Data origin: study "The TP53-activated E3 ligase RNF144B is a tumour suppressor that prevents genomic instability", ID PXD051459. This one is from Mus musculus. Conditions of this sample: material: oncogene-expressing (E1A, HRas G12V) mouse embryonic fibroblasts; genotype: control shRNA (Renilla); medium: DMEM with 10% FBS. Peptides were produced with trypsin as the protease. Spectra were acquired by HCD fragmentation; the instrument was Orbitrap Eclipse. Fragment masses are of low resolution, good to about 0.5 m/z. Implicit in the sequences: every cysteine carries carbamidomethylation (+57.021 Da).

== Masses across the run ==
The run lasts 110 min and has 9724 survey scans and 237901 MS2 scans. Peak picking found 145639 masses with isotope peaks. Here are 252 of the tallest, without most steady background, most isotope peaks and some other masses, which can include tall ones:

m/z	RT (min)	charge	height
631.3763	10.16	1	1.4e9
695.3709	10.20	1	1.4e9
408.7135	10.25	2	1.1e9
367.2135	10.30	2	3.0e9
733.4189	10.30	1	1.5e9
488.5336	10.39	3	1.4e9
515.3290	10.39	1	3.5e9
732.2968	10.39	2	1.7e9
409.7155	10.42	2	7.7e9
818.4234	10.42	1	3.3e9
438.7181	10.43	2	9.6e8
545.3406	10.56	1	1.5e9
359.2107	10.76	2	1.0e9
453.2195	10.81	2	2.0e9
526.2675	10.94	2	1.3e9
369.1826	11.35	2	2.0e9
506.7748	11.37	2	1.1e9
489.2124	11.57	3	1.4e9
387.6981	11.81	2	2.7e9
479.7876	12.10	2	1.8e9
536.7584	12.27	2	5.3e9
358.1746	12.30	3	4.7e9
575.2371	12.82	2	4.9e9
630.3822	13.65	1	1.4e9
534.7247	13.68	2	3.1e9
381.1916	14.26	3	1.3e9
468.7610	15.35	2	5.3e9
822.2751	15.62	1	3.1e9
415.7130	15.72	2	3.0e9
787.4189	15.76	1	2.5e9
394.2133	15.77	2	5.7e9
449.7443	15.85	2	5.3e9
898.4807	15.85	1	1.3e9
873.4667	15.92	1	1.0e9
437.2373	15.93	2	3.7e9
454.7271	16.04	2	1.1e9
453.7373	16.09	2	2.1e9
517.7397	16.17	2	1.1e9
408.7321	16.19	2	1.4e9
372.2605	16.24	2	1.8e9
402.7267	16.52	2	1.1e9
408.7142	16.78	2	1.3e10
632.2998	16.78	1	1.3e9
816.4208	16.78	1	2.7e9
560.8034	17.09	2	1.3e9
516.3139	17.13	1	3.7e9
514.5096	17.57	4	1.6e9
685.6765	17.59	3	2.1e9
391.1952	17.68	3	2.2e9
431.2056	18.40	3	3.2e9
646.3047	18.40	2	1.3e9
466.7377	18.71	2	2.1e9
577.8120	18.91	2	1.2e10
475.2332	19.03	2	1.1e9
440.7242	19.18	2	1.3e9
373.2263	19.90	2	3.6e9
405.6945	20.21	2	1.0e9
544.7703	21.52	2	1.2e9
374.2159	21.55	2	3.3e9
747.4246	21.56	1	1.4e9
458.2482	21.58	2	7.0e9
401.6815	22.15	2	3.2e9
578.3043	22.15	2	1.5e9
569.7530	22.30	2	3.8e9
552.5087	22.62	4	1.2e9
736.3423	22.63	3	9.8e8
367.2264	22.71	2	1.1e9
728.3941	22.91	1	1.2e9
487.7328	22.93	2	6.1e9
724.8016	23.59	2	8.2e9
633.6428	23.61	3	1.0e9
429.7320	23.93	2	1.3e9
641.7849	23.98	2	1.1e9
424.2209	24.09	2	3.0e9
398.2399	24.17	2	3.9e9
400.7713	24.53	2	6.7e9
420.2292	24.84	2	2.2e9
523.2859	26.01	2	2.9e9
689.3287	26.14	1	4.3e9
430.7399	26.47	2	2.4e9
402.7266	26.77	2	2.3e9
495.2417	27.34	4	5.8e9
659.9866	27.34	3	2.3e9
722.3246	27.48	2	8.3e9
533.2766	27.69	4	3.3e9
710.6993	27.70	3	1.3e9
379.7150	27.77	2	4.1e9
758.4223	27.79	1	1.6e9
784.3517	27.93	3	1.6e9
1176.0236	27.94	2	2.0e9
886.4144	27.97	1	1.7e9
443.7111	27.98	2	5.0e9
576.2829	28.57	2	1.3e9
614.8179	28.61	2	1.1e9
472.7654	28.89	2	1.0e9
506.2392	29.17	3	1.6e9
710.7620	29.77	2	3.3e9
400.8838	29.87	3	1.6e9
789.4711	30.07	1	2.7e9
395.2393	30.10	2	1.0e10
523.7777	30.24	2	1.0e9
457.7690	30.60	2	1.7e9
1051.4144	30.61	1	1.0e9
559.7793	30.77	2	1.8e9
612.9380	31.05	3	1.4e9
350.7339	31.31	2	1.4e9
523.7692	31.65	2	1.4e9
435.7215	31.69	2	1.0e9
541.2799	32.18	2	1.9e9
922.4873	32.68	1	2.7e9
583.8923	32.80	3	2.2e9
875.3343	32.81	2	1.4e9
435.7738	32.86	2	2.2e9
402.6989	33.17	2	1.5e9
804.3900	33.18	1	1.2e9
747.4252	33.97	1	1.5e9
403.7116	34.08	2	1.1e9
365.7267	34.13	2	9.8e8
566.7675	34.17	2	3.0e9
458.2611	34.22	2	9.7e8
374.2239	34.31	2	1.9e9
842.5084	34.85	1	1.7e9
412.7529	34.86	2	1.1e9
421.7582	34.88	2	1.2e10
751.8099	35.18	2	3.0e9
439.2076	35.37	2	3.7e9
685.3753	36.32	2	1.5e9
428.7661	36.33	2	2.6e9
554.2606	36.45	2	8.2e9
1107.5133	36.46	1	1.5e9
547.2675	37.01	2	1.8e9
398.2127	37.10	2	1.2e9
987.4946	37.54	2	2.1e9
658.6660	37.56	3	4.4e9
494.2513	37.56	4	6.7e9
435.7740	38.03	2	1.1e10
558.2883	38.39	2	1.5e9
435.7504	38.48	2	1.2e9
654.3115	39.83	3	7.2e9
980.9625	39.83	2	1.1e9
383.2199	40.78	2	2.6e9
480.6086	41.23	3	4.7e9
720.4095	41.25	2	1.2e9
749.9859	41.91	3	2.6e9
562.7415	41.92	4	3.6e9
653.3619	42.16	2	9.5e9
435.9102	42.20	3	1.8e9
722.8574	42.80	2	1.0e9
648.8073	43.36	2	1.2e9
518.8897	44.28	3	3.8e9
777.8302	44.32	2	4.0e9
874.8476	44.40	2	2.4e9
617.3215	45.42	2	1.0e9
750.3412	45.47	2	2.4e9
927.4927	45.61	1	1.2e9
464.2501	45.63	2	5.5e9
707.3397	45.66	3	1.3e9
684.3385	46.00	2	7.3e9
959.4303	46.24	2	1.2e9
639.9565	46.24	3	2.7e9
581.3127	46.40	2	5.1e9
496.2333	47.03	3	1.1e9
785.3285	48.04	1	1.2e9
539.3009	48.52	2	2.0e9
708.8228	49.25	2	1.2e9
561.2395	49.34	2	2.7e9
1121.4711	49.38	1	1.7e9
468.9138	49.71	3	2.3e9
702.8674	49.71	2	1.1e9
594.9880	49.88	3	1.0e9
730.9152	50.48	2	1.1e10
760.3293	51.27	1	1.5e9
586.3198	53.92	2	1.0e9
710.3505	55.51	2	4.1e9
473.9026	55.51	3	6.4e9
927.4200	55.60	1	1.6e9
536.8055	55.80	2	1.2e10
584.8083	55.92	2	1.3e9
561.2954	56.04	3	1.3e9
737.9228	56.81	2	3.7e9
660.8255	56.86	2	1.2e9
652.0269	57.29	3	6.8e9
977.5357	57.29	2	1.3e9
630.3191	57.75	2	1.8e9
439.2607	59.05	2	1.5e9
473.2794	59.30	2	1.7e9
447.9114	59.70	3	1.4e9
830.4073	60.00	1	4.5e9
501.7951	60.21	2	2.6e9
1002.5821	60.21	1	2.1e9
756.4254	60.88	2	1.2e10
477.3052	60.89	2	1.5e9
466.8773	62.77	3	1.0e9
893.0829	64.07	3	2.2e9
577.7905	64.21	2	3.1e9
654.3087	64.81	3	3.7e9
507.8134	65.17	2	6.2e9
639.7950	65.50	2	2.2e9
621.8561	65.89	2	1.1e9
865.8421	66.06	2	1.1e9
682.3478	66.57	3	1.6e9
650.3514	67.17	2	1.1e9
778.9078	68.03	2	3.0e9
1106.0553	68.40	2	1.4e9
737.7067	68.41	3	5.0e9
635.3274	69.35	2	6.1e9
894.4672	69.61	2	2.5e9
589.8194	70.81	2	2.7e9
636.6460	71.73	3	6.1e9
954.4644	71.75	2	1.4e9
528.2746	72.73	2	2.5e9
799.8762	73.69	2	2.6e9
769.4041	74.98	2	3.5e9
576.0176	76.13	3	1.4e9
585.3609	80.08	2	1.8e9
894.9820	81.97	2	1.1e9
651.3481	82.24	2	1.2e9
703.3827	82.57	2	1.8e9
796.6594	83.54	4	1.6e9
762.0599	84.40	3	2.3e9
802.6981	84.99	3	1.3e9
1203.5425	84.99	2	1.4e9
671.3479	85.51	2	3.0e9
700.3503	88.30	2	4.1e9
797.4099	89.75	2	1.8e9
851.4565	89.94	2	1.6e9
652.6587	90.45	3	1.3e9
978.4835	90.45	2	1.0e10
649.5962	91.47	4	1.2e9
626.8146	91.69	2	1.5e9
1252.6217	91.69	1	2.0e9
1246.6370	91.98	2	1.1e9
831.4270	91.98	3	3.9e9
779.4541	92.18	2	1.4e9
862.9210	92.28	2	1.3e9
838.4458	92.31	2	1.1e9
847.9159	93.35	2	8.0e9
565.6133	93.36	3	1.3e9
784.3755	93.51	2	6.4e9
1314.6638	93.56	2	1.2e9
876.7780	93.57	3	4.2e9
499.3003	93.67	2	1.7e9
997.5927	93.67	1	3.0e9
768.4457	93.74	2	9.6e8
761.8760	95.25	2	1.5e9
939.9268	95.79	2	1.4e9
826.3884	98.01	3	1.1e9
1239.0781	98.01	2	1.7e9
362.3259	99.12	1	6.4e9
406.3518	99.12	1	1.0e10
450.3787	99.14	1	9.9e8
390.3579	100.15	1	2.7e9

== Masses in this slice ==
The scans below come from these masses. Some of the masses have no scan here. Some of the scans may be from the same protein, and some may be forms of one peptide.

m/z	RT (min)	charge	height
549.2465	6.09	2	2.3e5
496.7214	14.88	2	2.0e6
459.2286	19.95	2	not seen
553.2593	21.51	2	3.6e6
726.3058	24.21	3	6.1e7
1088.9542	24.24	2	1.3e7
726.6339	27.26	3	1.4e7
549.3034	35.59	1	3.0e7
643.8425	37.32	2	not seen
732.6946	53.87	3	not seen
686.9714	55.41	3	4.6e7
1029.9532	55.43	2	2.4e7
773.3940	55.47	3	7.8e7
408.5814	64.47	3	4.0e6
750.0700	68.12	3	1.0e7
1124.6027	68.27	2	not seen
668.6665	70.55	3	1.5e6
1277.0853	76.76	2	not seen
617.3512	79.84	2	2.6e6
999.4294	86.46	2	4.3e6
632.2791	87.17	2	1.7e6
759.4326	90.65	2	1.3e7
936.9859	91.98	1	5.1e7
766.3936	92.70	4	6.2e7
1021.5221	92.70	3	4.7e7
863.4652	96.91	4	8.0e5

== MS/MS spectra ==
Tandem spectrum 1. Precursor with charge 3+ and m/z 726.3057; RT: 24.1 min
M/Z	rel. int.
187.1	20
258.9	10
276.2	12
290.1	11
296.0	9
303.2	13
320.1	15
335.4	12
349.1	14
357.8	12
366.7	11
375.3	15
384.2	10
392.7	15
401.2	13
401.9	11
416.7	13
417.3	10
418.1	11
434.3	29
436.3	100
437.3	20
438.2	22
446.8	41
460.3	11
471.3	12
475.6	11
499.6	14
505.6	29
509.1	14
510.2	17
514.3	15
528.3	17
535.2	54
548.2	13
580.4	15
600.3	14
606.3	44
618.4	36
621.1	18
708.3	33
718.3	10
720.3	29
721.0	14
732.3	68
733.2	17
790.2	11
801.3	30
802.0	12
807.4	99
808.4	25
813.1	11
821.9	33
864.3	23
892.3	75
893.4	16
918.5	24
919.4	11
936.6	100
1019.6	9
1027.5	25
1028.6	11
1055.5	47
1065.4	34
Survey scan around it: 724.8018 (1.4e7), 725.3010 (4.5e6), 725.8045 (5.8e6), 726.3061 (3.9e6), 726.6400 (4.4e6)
Labelled peaks: 276.2: y2 +EK | 436.3: y3 +C | 535.2: y4 +V | 606.3: y5 +A | 720.3: y6 +N | 807.4: y7 +S | 936.6: y8 +E | 1065.4: y9 +E | 320.1: b2 +YR | 434.3: b3 +N | 618.4: b5 +PS | 732.3: b6 +N | 366.7: b6++ | 892.3: b7 +C | 446.8: b7++ | 1055.5: b8 +Y | 528.3: b8++ | 621.1: b10++ +GE | 821.9: b14++ | 418.1: y3-H2O | 918.5: y8-H2O | 514.3: b4-NH3 | 600.3: b5-H2O | 437.3: y3 M+1 | 733.2: b6 M+1 | 808.4: y7 M+1 | 893.4: b7 M+1 | 919.4: y8-H2O M+1
Candidate sequences:
1. YRNPSNCYGEESNAVCEK, probability 99%

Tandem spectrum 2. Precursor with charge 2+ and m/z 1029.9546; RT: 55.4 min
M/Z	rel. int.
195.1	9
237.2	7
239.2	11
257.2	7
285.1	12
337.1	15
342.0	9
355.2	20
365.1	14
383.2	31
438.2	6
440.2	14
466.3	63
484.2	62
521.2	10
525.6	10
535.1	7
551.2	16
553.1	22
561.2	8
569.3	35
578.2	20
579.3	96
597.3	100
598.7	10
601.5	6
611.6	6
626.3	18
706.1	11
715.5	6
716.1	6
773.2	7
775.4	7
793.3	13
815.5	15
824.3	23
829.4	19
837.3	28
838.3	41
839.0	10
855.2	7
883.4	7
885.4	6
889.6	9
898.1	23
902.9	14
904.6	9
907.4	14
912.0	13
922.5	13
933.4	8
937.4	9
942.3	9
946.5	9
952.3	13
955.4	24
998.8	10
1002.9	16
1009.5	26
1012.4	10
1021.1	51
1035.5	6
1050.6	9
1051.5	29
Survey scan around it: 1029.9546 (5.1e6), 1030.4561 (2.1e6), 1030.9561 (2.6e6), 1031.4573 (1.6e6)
Labelled peaks: 237.2: y2 +SM | 521.2: y4 +HF | 578.2: y5 +G | 706.1: y6 +Q | 837.3: y7 +M | 952.3: y8 +D | 1009.5: y9 +G | 839.0: y15++ | 907.4: y16++ +H | 383.2: b4 | 484.2: b5 +T | 597.3: b6 +L | 793.3: b8 +PV | 922.5: b9 +E | 1050.6: b10 +Q | 912.0: b17++ | 955.4: b18++ +S | 365.1: b4-H2O | 466.3: b5-H2O | 579.3: b6-H2O | 775.4: b8-H2O | 355.2: a4 | 569.3: y10++ or a6 | 1021.1: precursor-H2O++
Candidate sequences:
1. SGTHTLPVEQGDMQGHFSM, probability 99%

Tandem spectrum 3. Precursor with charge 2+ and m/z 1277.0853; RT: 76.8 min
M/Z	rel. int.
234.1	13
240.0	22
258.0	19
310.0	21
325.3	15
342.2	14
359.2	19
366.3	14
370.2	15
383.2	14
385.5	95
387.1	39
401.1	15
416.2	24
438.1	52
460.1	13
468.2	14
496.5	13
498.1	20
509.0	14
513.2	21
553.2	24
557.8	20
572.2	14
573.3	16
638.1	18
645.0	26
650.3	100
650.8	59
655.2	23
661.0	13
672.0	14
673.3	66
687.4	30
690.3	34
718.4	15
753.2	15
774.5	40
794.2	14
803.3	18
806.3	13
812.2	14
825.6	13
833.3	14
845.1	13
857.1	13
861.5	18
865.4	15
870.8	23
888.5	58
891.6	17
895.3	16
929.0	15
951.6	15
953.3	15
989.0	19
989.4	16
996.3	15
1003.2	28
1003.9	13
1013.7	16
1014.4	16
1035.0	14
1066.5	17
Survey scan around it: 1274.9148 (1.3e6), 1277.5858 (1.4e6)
Labelled peaks: 385.5: y3 +PLR | 513.2: y4 +Q | 687.4: y6 +SS | 774.5: y7 +S | 888.5: y8 +N | 258.0: b2 +EQ | 690.3: b6 | 240.0: b2-H2O | 387.1: b3-H2O | 673.3: b6-NH3
Candidate sequences:
1. EQFGNNPFSSLAGNSDNSSSQPLR, probability 90%

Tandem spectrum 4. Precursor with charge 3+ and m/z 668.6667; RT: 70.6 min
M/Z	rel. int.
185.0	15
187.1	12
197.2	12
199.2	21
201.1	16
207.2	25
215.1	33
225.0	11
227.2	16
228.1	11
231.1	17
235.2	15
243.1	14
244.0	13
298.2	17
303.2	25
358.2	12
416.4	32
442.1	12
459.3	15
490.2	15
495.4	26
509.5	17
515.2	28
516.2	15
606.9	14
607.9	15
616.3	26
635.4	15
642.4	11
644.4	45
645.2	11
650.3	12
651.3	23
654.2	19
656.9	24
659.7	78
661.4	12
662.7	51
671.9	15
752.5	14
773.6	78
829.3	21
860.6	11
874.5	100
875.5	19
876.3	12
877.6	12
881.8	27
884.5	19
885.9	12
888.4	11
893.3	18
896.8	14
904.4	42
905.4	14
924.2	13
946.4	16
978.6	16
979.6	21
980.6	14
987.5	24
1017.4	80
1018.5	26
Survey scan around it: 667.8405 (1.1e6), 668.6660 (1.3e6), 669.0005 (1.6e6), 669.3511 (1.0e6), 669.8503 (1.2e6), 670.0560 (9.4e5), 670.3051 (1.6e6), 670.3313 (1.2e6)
Labelled peaks: 303.2: y2 +QR | 416.4: y3 +I | 515.2: y4 +V | 644.4: y5 +E | 773.6: y6 +E | 874.5: y7 +T | 987.5: y8 +L | 885.9: y15++ | 235.2: b2 +SF | 904.4: b8 | 1017.4: b9 +L | 509.5: b9++ | 616.3: b11++ +LT | 207.2: a2 | 662.7: precursor-H2O+++ | 645.2: y5 M+1 | 875.5: y7 M+1 | 905.4: b8 M+1 | 1018.5: b9 M+1
Candidate sequences:
1. SFISHCGDLLTEEVIQR, probability 99%

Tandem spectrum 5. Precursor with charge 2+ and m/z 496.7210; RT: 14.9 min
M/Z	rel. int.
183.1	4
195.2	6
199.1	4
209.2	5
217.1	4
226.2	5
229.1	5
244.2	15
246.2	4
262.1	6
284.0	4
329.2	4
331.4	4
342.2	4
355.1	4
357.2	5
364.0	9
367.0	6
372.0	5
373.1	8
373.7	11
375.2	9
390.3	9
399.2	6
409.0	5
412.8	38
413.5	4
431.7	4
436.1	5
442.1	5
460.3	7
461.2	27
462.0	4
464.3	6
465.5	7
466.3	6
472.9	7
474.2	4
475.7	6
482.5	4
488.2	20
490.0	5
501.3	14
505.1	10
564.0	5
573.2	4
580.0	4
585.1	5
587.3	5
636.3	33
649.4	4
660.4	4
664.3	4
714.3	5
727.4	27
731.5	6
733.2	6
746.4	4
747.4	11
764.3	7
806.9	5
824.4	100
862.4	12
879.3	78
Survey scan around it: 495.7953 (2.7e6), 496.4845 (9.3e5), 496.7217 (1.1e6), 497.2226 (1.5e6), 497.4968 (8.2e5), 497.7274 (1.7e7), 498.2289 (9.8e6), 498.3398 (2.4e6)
Labelled peaks: 262.1: y2 +DK | 390.3: y3 +Q | 505.1: y4 +D | 636.3: y5 +M | 764.3: y6 +Q | 879.3: y7 +N(+0.98) | 229.1: b2 +LN(+0.98) | 357.2: b3 +Q | 373.1: y3-NH3 | 373.7: y6-H2O++ | 585.1: b5-H2O | 714.3: b6-NH3 | 329.2: a3 | 244.2: y2-H2O or y4-H2O++
Candidate sequences:
1. LN(+0.98)QMDQDK, probability 99%

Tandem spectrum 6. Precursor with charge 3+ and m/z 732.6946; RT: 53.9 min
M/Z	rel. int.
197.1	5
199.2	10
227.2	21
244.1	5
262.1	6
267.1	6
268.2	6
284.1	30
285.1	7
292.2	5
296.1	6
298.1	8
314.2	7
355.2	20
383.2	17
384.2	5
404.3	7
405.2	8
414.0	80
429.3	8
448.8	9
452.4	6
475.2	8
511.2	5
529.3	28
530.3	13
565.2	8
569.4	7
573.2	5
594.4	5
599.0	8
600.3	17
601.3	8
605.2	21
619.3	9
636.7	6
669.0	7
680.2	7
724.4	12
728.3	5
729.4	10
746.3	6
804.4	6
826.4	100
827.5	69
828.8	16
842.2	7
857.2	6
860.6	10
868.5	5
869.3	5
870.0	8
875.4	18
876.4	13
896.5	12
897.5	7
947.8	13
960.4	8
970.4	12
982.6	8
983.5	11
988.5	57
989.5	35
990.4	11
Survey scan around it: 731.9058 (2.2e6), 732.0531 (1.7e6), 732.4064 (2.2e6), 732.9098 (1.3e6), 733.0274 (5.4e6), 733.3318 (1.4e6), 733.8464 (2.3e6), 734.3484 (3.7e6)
Labelled peaks: 262.1: y2 +DK | 529.3: y5 +PGI | 600.3: y6 +A | 729.4: y7 +E | 826.4: y8 +P | 414.0: y8++ | 982.6: y10 +GV | 605.2: y12++ +PE | 746.3: b7 | 875.4: b8 +E | 988.5: b9 +L | 244.1: y2-H2O | 860.6: y17-H2O++ | 199.2: b2-NH3 | 314.2: b3-NH3 | 728.3: b7-H2O | 970.4: b9-H2O | 960.4: a9 | 530.3: y5 M+1 | 601.3: y6 M+1 | 827.5: y8 M+1 | 876.4: b8 M+1 | 989.5: b9 M+1
Candidate sequences:
1. KSDQEGTELPEGVPEAPGIDK, probability 99%

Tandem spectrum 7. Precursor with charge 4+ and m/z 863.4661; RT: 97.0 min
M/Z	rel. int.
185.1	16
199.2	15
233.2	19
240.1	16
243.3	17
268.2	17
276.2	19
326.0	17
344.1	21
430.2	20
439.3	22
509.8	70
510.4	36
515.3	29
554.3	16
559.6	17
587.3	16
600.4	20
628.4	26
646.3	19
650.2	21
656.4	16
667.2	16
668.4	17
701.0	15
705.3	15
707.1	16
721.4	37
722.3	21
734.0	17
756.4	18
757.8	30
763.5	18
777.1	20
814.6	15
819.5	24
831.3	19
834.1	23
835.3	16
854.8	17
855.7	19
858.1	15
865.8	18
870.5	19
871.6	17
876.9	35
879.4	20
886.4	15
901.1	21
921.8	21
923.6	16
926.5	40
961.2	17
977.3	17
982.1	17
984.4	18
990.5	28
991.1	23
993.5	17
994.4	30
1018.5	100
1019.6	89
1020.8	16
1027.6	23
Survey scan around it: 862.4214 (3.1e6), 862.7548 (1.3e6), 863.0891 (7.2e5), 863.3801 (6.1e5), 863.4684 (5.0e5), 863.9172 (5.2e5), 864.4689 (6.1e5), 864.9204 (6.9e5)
Labelled peaks: 430.2: y4 | 721.4: y7 +GSF | 1018.5: y10 +PSL | 509.8: y10++ | 515.3: b5 | 628.4: b6 +L | 756.4: b7 +Q | 185.1: b2-H2O | 722.3: y7 M+1
Candidate sequences:
1. AMQALLQIQQGLQTLQTEAPGLVPSLGSFGTPR, probability 90%

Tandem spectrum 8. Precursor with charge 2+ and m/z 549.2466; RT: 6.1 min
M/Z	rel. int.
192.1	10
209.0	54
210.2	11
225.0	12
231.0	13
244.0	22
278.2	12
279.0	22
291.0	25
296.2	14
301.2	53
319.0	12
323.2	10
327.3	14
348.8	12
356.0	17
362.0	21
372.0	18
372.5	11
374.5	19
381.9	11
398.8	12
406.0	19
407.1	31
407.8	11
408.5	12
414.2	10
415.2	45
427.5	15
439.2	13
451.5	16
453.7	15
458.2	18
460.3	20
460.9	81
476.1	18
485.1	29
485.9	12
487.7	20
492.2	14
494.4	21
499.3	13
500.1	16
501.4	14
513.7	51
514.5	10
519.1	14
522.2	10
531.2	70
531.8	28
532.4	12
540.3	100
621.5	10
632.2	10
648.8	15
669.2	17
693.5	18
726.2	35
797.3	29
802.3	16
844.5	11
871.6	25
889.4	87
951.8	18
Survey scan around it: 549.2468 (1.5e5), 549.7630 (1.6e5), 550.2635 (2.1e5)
Labelled peaks: 301.2: y3 +PGK | 802.3: y8 | 889.4: y9 +S | 513.7: y10++ +H | 209.0: b2 +AH | 296.2: b3 +S | 726.2: b7 | 797.3: b8 +A | 278.2: b3-H2O | 407.1: b4-H2O | 540.3: precursor-H2O++
Candidate sequences:
1. AHSEADDAPGK, probability 99%

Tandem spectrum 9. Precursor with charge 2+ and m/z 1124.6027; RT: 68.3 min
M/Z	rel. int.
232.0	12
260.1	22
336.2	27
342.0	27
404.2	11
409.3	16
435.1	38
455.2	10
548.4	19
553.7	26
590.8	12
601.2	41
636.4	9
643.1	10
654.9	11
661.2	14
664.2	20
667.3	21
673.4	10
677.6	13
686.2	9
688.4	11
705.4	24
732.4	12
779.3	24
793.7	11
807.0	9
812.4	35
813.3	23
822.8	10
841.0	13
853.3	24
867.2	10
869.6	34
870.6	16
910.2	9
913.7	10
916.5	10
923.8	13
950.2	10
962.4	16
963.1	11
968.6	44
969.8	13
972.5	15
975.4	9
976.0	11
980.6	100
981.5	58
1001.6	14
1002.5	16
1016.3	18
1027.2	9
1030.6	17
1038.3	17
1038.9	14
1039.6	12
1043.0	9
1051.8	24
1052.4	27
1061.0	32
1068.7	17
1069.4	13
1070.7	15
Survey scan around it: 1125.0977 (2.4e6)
Labelled peaks: 260.1: y2 +LK | 601.2: y5 +PED | 812.4: y7 +PN | 980.6: y9 +PA | 336.2: b3 +TAY | 435.1: b4 +V | 548.4: b5 +I | 661.2: b6 +L | 732.4: b7 +A | 869.6: b8 +H | 968.6: b9 +V | 813.3: y7 M+1 | 870.6: b8 M+1 | 981.5: y9 M+1
Candidate sequences:
1. TAYVILAHVTAQPAPNPEDLK, probability 99%

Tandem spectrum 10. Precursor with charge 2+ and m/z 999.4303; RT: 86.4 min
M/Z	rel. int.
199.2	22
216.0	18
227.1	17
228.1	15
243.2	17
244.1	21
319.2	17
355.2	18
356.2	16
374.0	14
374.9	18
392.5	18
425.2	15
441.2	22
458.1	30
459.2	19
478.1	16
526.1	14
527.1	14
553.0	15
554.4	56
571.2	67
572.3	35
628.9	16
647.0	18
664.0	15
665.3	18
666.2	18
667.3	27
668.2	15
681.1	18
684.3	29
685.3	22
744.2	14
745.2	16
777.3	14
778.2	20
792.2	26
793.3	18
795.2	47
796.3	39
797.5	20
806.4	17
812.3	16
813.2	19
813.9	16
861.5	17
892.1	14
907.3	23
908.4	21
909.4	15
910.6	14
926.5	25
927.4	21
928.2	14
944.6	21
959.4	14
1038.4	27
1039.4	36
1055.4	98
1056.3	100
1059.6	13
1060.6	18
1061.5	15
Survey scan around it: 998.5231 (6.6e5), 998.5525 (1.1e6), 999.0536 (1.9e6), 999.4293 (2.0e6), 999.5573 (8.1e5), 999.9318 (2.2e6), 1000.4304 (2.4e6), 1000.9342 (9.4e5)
Labelled peaks: 795.2: y7 | 1055.4: y9 +PY | 216.0: b2 +NT | 458.1: b4 +QN | 571.2: b5 +L | 684.3: b6 +L | 812.3: b7 +Q | 777.3: y7-H2O | 778.2: y7-NH3 | 441.2: b4-NH3 | 667.3: b6-NH3 | 668.2: b6-NH3 M+1
Candidate sequences:
1. NTQNLLQMPYGCGEQNM, probability 99%

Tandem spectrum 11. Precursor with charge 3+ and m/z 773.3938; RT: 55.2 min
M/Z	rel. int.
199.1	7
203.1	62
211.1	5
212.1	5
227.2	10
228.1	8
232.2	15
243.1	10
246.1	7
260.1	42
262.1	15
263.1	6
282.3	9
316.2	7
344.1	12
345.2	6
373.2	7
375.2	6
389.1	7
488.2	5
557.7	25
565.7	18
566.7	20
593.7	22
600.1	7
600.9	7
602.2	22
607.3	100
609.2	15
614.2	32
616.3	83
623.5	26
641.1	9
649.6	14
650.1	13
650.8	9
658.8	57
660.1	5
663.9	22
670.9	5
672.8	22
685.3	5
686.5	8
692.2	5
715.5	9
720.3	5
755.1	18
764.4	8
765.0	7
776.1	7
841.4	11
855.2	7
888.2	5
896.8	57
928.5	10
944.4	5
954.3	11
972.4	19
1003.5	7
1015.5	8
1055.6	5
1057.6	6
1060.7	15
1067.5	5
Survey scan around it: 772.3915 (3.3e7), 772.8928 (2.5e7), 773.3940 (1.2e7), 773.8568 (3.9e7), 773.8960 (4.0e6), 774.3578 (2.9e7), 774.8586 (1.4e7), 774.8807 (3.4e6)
Labelled peaks: 260.1: y2 +LK | 375.2: y3 +N(+0.98) | 1003.5: y9 | 566.7: y10++ +E | 593.7: b11++ | 658.8: b12++ +E | 557.7: y10-H2O++ | 972.4: b9 or b18++
Candidate sequences:
1. LRCLGTLGTVDEDLSSPEN(+0.98)LK, probability 80%
2. LRCLGTLGTVDEDLSSPENLK with an M+1 precursor, probability 10%

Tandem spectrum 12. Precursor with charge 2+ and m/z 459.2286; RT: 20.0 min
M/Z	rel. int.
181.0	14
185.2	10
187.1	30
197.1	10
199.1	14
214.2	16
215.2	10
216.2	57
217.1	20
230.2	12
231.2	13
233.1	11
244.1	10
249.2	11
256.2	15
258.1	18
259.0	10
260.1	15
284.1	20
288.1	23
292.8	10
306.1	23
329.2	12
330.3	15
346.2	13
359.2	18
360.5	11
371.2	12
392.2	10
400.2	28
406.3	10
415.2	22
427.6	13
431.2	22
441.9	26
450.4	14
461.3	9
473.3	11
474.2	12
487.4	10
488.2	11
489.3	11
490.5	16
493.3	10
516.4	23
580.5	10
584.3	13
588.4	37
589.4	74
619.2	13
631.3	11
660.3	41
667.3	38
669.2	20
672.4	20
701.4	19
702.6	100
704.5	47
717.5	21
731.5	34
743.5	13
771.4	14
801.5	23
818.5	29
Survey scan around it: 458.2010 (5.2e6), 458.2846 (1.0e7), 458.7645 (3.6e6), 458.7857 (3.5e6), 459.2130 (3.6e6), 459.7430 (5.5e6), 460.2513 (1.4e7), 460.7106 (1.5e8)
Labelled peaks: 288.1: y2 +LR | 473.3: y4 +AN | 588.4: y5 +D | 801.5: y8 +AAA | 187.1: b2 +DA | 258.1: b3 +A | 329.2: b4 +A | 230.2: a3
Candidate sequences:
1. DAAADANLR with an M+1 precursor, probability 65%

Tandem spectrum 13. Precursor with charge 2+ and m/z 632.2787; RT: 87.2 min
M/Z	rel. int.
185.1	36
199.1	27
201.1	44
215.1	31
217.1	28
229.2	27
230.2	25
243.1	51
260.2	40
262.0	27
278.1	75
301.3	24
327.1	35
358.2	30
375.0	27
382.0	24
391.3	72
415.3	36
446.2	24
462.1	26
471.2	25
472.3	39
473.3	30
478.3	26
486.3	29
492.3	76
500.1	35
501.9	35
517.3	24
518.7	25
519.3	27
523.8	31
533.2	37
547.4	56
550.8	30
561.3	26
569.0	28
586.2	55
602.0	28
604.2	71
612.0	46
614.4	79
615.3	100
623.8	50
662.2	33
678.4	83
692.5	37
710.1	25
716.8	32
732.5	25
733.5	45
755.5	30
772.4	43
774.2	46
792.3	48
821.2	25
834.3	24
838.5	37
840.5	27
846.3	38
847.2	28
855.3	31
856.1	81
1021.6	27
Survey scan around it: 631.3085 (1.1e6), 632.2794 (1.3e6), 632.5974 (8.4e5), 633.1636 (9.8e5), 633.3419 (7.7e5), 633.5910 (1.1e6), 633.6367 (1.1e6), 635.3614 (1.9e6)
Labelled peaks: 278.1: y2 +MK | 391.3: y3 +L | 492.3: y4 +T | 678.4: y5 +W | 792.3: y6 +N | 1021.6: y8 +DN | 243.1: b2 +(-17.03)-QM | 358.2: b3 +D | 472.3: b4 +N | 586.2: b5 +N | 772.4: b6 +W | 260.2: y2-H2O | 215.1: a2
Candidate sequences:
1. (-17.03)-QMDNNWTLMK, probability 99%

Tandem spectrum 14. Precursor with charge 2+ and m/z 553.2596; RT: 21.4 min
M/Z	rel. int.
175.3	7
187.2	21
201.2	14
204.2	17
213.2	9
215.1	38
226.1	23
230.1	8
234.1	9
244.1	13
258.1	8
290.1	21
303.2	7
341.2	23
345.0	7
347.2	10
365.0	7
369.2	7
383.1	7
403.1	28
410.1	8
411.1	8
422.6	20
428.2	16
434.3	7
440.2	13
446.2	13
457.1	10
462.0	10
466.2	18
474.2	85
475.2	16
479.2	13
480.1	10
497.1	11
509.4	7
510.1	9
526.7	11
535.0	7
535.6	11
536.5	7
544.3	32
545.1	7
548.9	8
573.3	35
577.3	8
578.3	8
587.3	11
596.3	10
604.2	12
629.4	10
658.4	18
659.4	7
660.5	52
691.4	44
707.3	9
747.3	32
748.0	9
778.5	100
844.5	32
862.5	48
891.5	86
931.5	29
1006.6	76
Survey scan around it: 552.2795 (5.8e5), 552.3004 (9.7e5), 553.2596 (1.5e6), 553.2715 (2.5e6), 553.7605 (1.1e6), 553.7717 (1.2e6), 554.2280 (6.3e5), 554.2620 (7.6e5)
Labelled peaks: 175.3: y1 +R | 290.1: y2 +D | 403.1: y3 +I | 474.2: y4 +A | 573.3: y5 +V | 660.5: y6 +S | 747.3: y7 +S | 862.5: y8 +D | 244.1: b2 +EN | 446.2: b4 +DS | 931.5: b9 | 226.1: b2-H2O | 341.2: b3-H2O | 428.2: b4-H2O | 544.3: precursor-H2O++ | 475.2: y4 M+1
Candidate sequences:
1. ENDSSVAIDR, probability 99%

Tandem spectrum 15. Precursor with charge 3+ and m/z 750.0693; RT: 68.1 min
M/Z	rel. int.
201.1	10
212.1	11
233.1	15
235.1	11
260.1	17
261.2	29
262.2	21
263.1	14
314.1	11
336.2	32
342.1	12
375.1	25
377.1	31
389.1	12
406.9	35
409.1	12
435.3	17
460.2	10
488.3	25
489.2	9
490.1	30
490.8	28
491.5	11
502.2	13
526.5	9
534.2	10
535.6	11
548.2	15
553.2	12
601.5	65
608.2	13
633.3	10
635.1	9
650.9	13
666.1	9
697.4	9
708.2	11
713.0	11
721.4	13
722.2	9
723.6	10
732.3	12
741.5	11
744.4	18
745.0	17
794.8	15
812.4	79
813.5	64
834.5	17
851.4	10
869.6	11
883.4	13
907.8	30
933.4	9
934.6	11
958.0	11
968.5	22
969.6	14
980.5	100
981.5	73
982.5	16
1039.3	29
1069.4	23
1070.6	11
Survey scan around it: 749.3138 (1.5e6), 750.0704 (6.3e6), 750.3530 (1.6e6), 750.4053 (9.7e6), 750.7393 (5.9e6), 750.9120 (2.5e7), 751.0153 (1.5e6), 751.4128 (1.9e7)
The same neutral mass as scan 9, at another charge and at about the same time. Shared peaks include scan 9's b5, b7, b8, b9, y2, y5, y7 and y9.
Labelled peaks: 260.1: y2 +LK | 375.1: y3 +D | 601.5: y5 +PE | 812.4: y7 +PN | 406.9: y7++ | 883.4: y8 +A | 980.5: y9 +P | 907.8: y17++ | 336.2: b3 +TAY | 435.3: b4 +V | 548.2: b5 +I | 732.3: b7 +LA | 869.6: b8 +H | 968.5: b9 +V | 1069.4: b10 +T | 535.6: b10++ | 635.1: b12++ +AQ | 697.4: y6-H2O | 851.4: b8-H2O or y16++ | 744.4: precursor-H2O+++ | 969.6: b9 M+1 | 981.5: y9 M+1 | 1070.6: b10 M+1
Candidate sequences:
1. TAYVILAHVTAQPAPNPEDLK, probability 99%

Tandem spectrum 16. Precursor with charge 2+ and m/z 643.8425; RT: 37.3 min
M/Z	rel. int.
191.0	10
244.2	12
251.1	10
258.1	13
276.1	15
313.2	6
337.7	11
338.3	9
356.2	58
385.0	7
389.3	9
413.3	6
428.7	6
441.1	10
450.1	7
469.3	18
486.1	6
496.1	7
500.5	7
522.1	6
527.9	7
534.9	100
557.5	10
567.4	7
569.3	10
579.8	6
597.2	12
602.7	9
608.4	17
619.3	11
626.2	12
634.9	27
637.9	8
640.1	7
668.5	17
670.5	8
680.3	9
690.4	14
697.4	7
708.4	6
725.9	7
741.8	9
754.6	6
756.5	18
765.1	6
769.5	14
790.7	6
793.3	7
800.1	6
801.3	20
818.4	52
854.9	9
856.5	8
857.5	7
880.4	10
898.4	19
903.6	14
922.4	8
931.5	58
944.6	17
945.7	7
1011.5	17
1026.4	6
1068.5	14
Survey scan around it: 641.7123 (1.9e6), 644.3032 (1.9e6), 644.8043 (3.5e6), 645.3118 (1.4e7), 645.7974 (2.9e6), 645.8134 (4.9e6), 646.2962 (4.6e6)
Labelled peaks: 276.1: y2 +EK | 389.3: y3 +I | 619.3: y5 +TE | 690.4: y6 +A | 818.4: y7 +Q | 931.5: y8 +L | 1068.5: y9 +H | 534.9: y9++ | 608.4: y10++ +F | 356.2: b3 +AFH | 469.3: b4 +L | 597.2: b5 +Q | 769.5: b7 +AT | 898.4: b8 +E | 1011.5: b9 +I | 258.1: y2-H2O | 338.3: b3-H2O | 880.4: b8-H2O | 191.0: a2 | 569.3: a5 | 634.9: precursor-H2O++
Candidate sequences:
1. AFHLQATEIEK, probability 99%

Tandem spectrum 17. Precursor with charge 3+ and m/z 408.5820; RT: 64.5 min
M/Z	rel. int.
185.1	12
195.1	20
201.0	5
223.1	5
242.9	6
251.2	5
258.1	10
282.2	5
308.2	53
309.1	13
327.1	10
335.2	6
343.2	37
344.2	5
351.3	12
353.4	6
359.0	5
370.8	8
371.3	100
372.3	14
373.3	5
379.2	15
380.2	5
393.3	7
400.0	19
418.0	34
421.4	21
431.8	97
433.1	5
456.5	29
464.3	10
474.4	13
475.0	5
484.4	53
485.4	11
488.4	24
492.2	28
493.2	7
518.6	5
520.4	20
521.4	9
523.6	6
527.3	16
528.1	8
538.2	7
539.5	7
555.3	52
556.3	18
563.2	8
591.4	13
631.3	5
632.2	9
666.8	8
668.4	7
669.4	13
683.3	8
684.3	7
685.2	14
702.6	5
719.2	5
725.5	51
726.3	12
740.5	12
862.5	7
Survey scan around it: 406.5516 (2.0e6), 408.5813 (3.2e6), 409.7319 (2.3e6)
Labelled peaks: 669.4: y6 | 740.5: y7 +A | 370.8: y7++ | 258.1: b2 +RT | 484.4: b4 +II | 555.3: b5 +A | 668.4: b6 +L | 725.5: b7 +G | 862.5: b8 +H | 431.8: b8++ | 488.4: b9++ +L | 343.2: a3 | 485.4: b4 M+1 | 726.3: b7 M+1
Candidate sequences:
1. RTIIALGHLVM, probability 99%

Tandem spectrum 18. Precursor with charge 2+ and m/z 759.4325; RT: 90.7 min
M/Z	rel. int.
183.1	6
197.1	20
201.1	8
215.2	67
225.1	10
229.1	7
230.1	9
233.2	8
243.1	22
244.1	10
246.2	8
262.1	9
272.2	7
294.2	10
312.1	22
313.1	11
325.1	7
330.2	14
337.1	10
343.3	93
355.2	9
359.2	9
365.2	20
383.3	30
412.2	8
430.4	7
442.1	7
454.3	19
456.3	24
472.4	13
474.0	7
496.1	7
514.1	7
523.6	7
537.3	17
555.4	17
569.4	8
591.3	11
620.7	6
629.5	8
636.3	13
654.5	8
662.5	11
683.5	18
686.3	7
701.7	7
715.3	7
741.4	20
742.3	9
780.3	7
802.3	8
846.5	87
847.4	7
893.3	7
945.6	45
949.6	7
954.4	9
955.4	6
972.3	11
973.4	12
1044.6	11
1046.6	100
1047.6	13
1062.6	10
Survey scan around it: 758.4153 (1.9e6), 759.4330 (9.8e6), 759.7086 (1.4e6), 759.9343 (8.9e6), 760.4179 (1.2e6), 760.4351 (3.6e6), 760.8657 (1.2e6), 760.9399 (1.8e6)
Labelled peaks: 246.2: y2 +VK | 343.3: y3 +P | 456.3: y4 +L | 569.4: y5 +L | 683.5: y6 +N | 846.5: y7 +Y | 945.6: y8 +V | 1046.6: y9 +T | 243.1: b2 +EL | 330.2: b3 +S | 949.6: b9 | 1062.6: b10 +L | 225.1: b2-H2O | 312.1: b3-H2O | 383.3: b4-H2O | 454.3: b5-H2O | 555.4: b6-H2O | 654.5: b7-H2O | 1044.6: b10-H2O | 215.2: a2 | 847.4: y7 M+1 | 1047.6: y9 M+1
Candidate sequences:
1. ELSAATVYNLLPVK, probability 99%

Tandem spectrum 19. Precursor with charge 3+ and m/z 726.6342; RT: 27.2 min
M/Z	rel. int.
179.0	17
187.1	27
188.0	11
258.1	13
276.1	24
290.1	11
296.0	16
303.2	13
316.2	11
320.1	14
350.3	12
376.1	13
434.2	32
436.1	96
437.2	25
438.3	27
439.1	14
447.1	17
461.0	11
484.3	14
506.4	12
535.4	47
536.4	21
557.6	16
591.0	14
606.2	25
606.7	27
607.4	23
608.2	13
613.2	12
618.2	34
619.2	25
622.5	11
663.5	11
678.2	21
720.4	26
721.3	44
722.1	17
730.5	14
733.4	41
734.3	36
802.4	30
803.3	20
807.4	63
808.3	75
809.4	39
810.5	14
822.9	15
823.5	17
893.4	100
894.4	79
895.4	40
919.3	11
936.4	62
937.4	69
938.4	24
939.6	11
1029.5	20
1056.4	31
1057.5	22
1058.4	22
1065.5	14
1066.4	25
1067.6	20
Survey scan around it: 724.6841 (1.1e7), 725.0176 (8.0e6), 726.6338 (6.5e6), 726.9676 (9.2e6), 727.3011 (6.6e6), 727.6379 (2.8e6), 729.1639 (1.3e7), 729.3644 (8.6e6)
Compared with scan 1, this peptide measures about 0.99 Da heavier. Shared peaks include scan 1's y2, y3, y4, y5, y6, y7, y8 and y9.
Labelled peaks: 276.1: y2 +EK | 436.1: y3 +C | 535.4: y4 +V | 606.2: y5 +A | 720.4: y6 +N | 807.4: y7 +S | 936.4: y8 +E | 1065.5: y9 +E | 320.1: b2 +YR | 434.2: b3 +N | 618.2: b5 +PS | 733.4: b6 +N(+0.98) | 893.4: b7 +C | 447.1: b7++ | 1056.4: b8 +Y | 557.6: b9++ +G | 303.2: b2-NH3 | 437.2: y3 M+1 | 536.4: y4 M+1 | 1057.5: b8 M+1
Candidate sequences:
1. YRNPSN(+0.98)CYGEESNAVCEK, probability 80%
2. YRN(+0.98)PSNCYGEESNAVCEK, probability 10%

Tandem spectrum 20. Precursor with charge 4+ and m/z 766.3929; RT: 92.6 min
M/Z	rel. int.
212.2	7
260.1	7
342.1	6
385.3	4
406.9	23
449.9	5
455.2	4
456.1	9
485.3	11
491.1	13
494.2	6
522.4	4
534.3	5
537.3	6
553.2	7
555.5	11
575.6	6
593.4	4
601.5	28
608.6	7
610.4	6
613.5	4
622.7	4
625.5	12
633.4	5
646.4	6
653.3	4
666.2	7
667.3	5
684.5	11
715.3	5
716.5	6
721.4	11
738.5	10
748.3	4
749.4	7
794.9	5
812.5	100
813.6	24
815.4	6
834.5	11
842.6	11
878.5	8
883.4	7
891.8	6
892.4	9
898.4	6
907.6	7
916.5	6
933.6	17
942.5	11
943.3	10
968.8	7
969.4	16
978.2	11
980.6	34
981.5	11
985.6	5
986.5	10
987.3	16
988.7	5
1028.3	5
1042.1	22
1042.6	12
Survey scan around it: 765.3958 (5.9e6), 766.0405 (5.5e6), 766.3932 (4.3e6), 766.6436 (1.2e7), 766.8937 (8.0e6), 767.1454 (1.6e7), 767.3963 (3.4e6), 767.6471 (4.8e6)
Relative to scan 9, the neutral mass is about 814.35 Da heavier. The peaks in common include scan 9's y5, y7 and y9.
Labelled peaks: 601.5: y5 | 715.3: y6 +N | 812.5: y7 +P | 406.9: y7++ | 980.6: y9 +PA | 491.1: y9++ | 907.6: y17++ | 456.1: b5 | 555.5: b6 +V | 684.5: b7 +E | 815.4: b8 +M | 916.5: b9 +T | 625.5: b12++ +AYV | 738.5: b14++ +IL | 892.4: b17++ +AHV | 942.5: b18++ +T | 978.2: b19++ +A | 1042.1: b20++ +Q | 537.3: b6-H2O | 933.6: b18-H2O++ | 969.4: b10-H2O or b19-H2O++ | 813.6: y7 M+1 | 981.5: y9 M+1
Candidate sequences:
1. APSAEVEMTAYVILAHVTAQPAPNPEDLK, probability 99%

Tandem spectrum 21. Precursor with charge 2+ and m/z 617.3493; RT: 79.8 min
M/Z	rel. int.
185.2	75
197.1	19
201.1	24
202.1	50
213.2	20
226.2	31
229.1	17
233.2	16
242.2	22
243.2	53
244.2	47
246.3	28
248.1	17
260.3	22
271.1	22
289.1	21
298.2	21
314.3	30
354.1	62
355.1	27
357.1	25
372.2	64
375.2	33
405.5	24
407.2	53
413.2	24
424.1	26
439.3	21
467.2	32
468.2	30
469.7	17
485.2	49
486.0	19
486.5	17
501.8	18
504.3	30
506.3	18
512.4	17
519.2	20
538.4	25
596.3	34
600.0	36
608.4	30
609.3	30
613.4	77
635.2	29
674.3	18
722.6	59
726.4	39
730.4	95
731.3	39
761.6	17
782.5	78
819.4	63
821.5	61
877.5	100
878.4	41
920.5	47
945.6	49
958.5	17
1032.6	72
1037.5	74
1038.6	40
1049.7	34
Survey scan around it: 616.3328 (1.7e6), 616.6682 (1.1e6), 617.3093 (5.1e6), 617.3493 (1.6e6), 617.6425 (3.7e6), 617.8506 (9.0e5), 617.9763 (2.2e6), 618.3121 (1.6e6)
Labelled peaks: 407.2: y3 +YPK | 538.4: y4 +M | 609.3: y5 +A | 722.6: y6 +L | 821.5: y7 +V | 920.5: y8 +V | 1049.7: y9 +E | 185.2: b2 +AL | 314.3: b3 +E | 413.2: b4 +V | 512.4: b5 +V | 226.2: y2-H2O | 608.4: precursor-H2O++
Candidate sequences:
1. ALEVVLAMYPK, probability 99%

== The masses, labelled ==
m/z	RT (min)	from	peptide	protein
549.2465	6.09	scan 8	AHSEADDAPGK	Eogt
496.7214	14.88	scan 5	LN(+0.98)QMDQDK	Mcm2
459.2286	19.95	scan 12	DAAADANLR with an M+1 precursor (uncertain)	Heatr5a, if the peptide is right
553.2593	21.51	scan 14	ENDSSVAIDR	Polr1a
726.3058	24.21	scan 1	YRNPSNCYGEESNAVCEK	A2M of Bos taurus, a contaminant
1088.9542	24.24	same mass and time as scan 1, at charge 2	YRNPSNCYGEESNAVCEK	A2M of Bos taurus, a contaminant
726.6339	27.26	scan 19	YRNPSN(+0.98)CYGEESNAVCEK (site uncertain)	A2M of Bos taurus, a contaminant
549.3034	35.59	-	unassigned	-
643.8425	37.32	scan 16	AFHLQATEIEK	Pdcd11
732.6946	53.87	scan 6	KSDQEGTELPEGVPEAPGIDK	Polr1a
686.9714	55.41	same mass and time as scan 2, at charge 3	SGTHTLPVEQGDMQGHFSM	A2M of Bos taurus, a contaminant
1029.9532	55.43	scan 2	SGTHTLPVEQGDMQGHFSM	A2M of Bos taurus, a contaminant
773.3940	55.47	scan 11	LRCLGTLGTVDEDLSSPEN(+0.98)LK (uncertain)	Tex10
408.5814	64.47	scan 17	RTIIALGHLVM	Cand1
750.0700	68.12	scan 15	TAYVILAHVTAQPAPNPEDLK	A2M of Bos taurus, a contaminant
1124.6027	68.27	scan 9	TAYVILAHVTAQPAPNPEDLK	A2M of Bos taurus, a contaminant
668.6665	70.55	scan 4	SFISHCGDLLTEEVIQR	Heatr5a
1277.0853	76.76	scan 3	EQFGNNPFSSLAGNSDNSSSQPLR	Ubqln4
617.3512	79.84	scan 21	ALEVVLAMYPK	Mcm2
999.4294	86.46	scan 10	NTQNLLQMPYGCGEQNM	A2M of Bos taurus, a contaminant
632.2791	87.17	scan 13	(-17.03)-QMDNNWTLMK	Xpnpep1
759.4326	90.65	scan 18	ELSAATVYNLLPVK	A2M of Bos taurus, a contaminant
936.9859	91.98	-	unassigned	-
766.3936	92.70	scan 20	APSAEVEMTAYVILAHVTAQPAPNPEDLK	A2M of Bos taurus, a contaminant
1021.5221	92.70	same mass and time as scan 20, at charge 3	APSAEVEMTAYVILAHVTAQPAPNPEDLK	A2M of Bos taurus, a contaminant
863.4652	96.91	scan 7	AMQALLQIQQGLQTLQTEAPGLVPSLGSFGTPR	Ubqln4

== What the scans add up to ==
- Scans 1, 2, 9, 10, 15, 18, 19 and 20: 6 peptides of Alpha-2-macroglobulin (A2M, Q7SIH1, Bos taurus), a common contaminant. These scans cover residues 272-289, 508-526, 612-625, 998-1014 and 1238-1266 of its 1510 residues.
- Scans 3 and 7: 2 peptides of Ubiquilin-4 (Ubqln4, Q99NB8). These scans cover residues 294-317 and 460-492 of its 596 residues.
- Scans 5 and 21: 2 peptides of DNA replication licensing factor MCM2 (Mcm2, P97310). These scans cover residues 263-273 and 735-742 of its 904 residues.
- Scans 6 and 14: 2 peptides of DNA-directed RNA polymerase I subunit RPA1 (Polr1a, O35134). These scans cover residues 234-254 and 370-379 of its 1717 residues.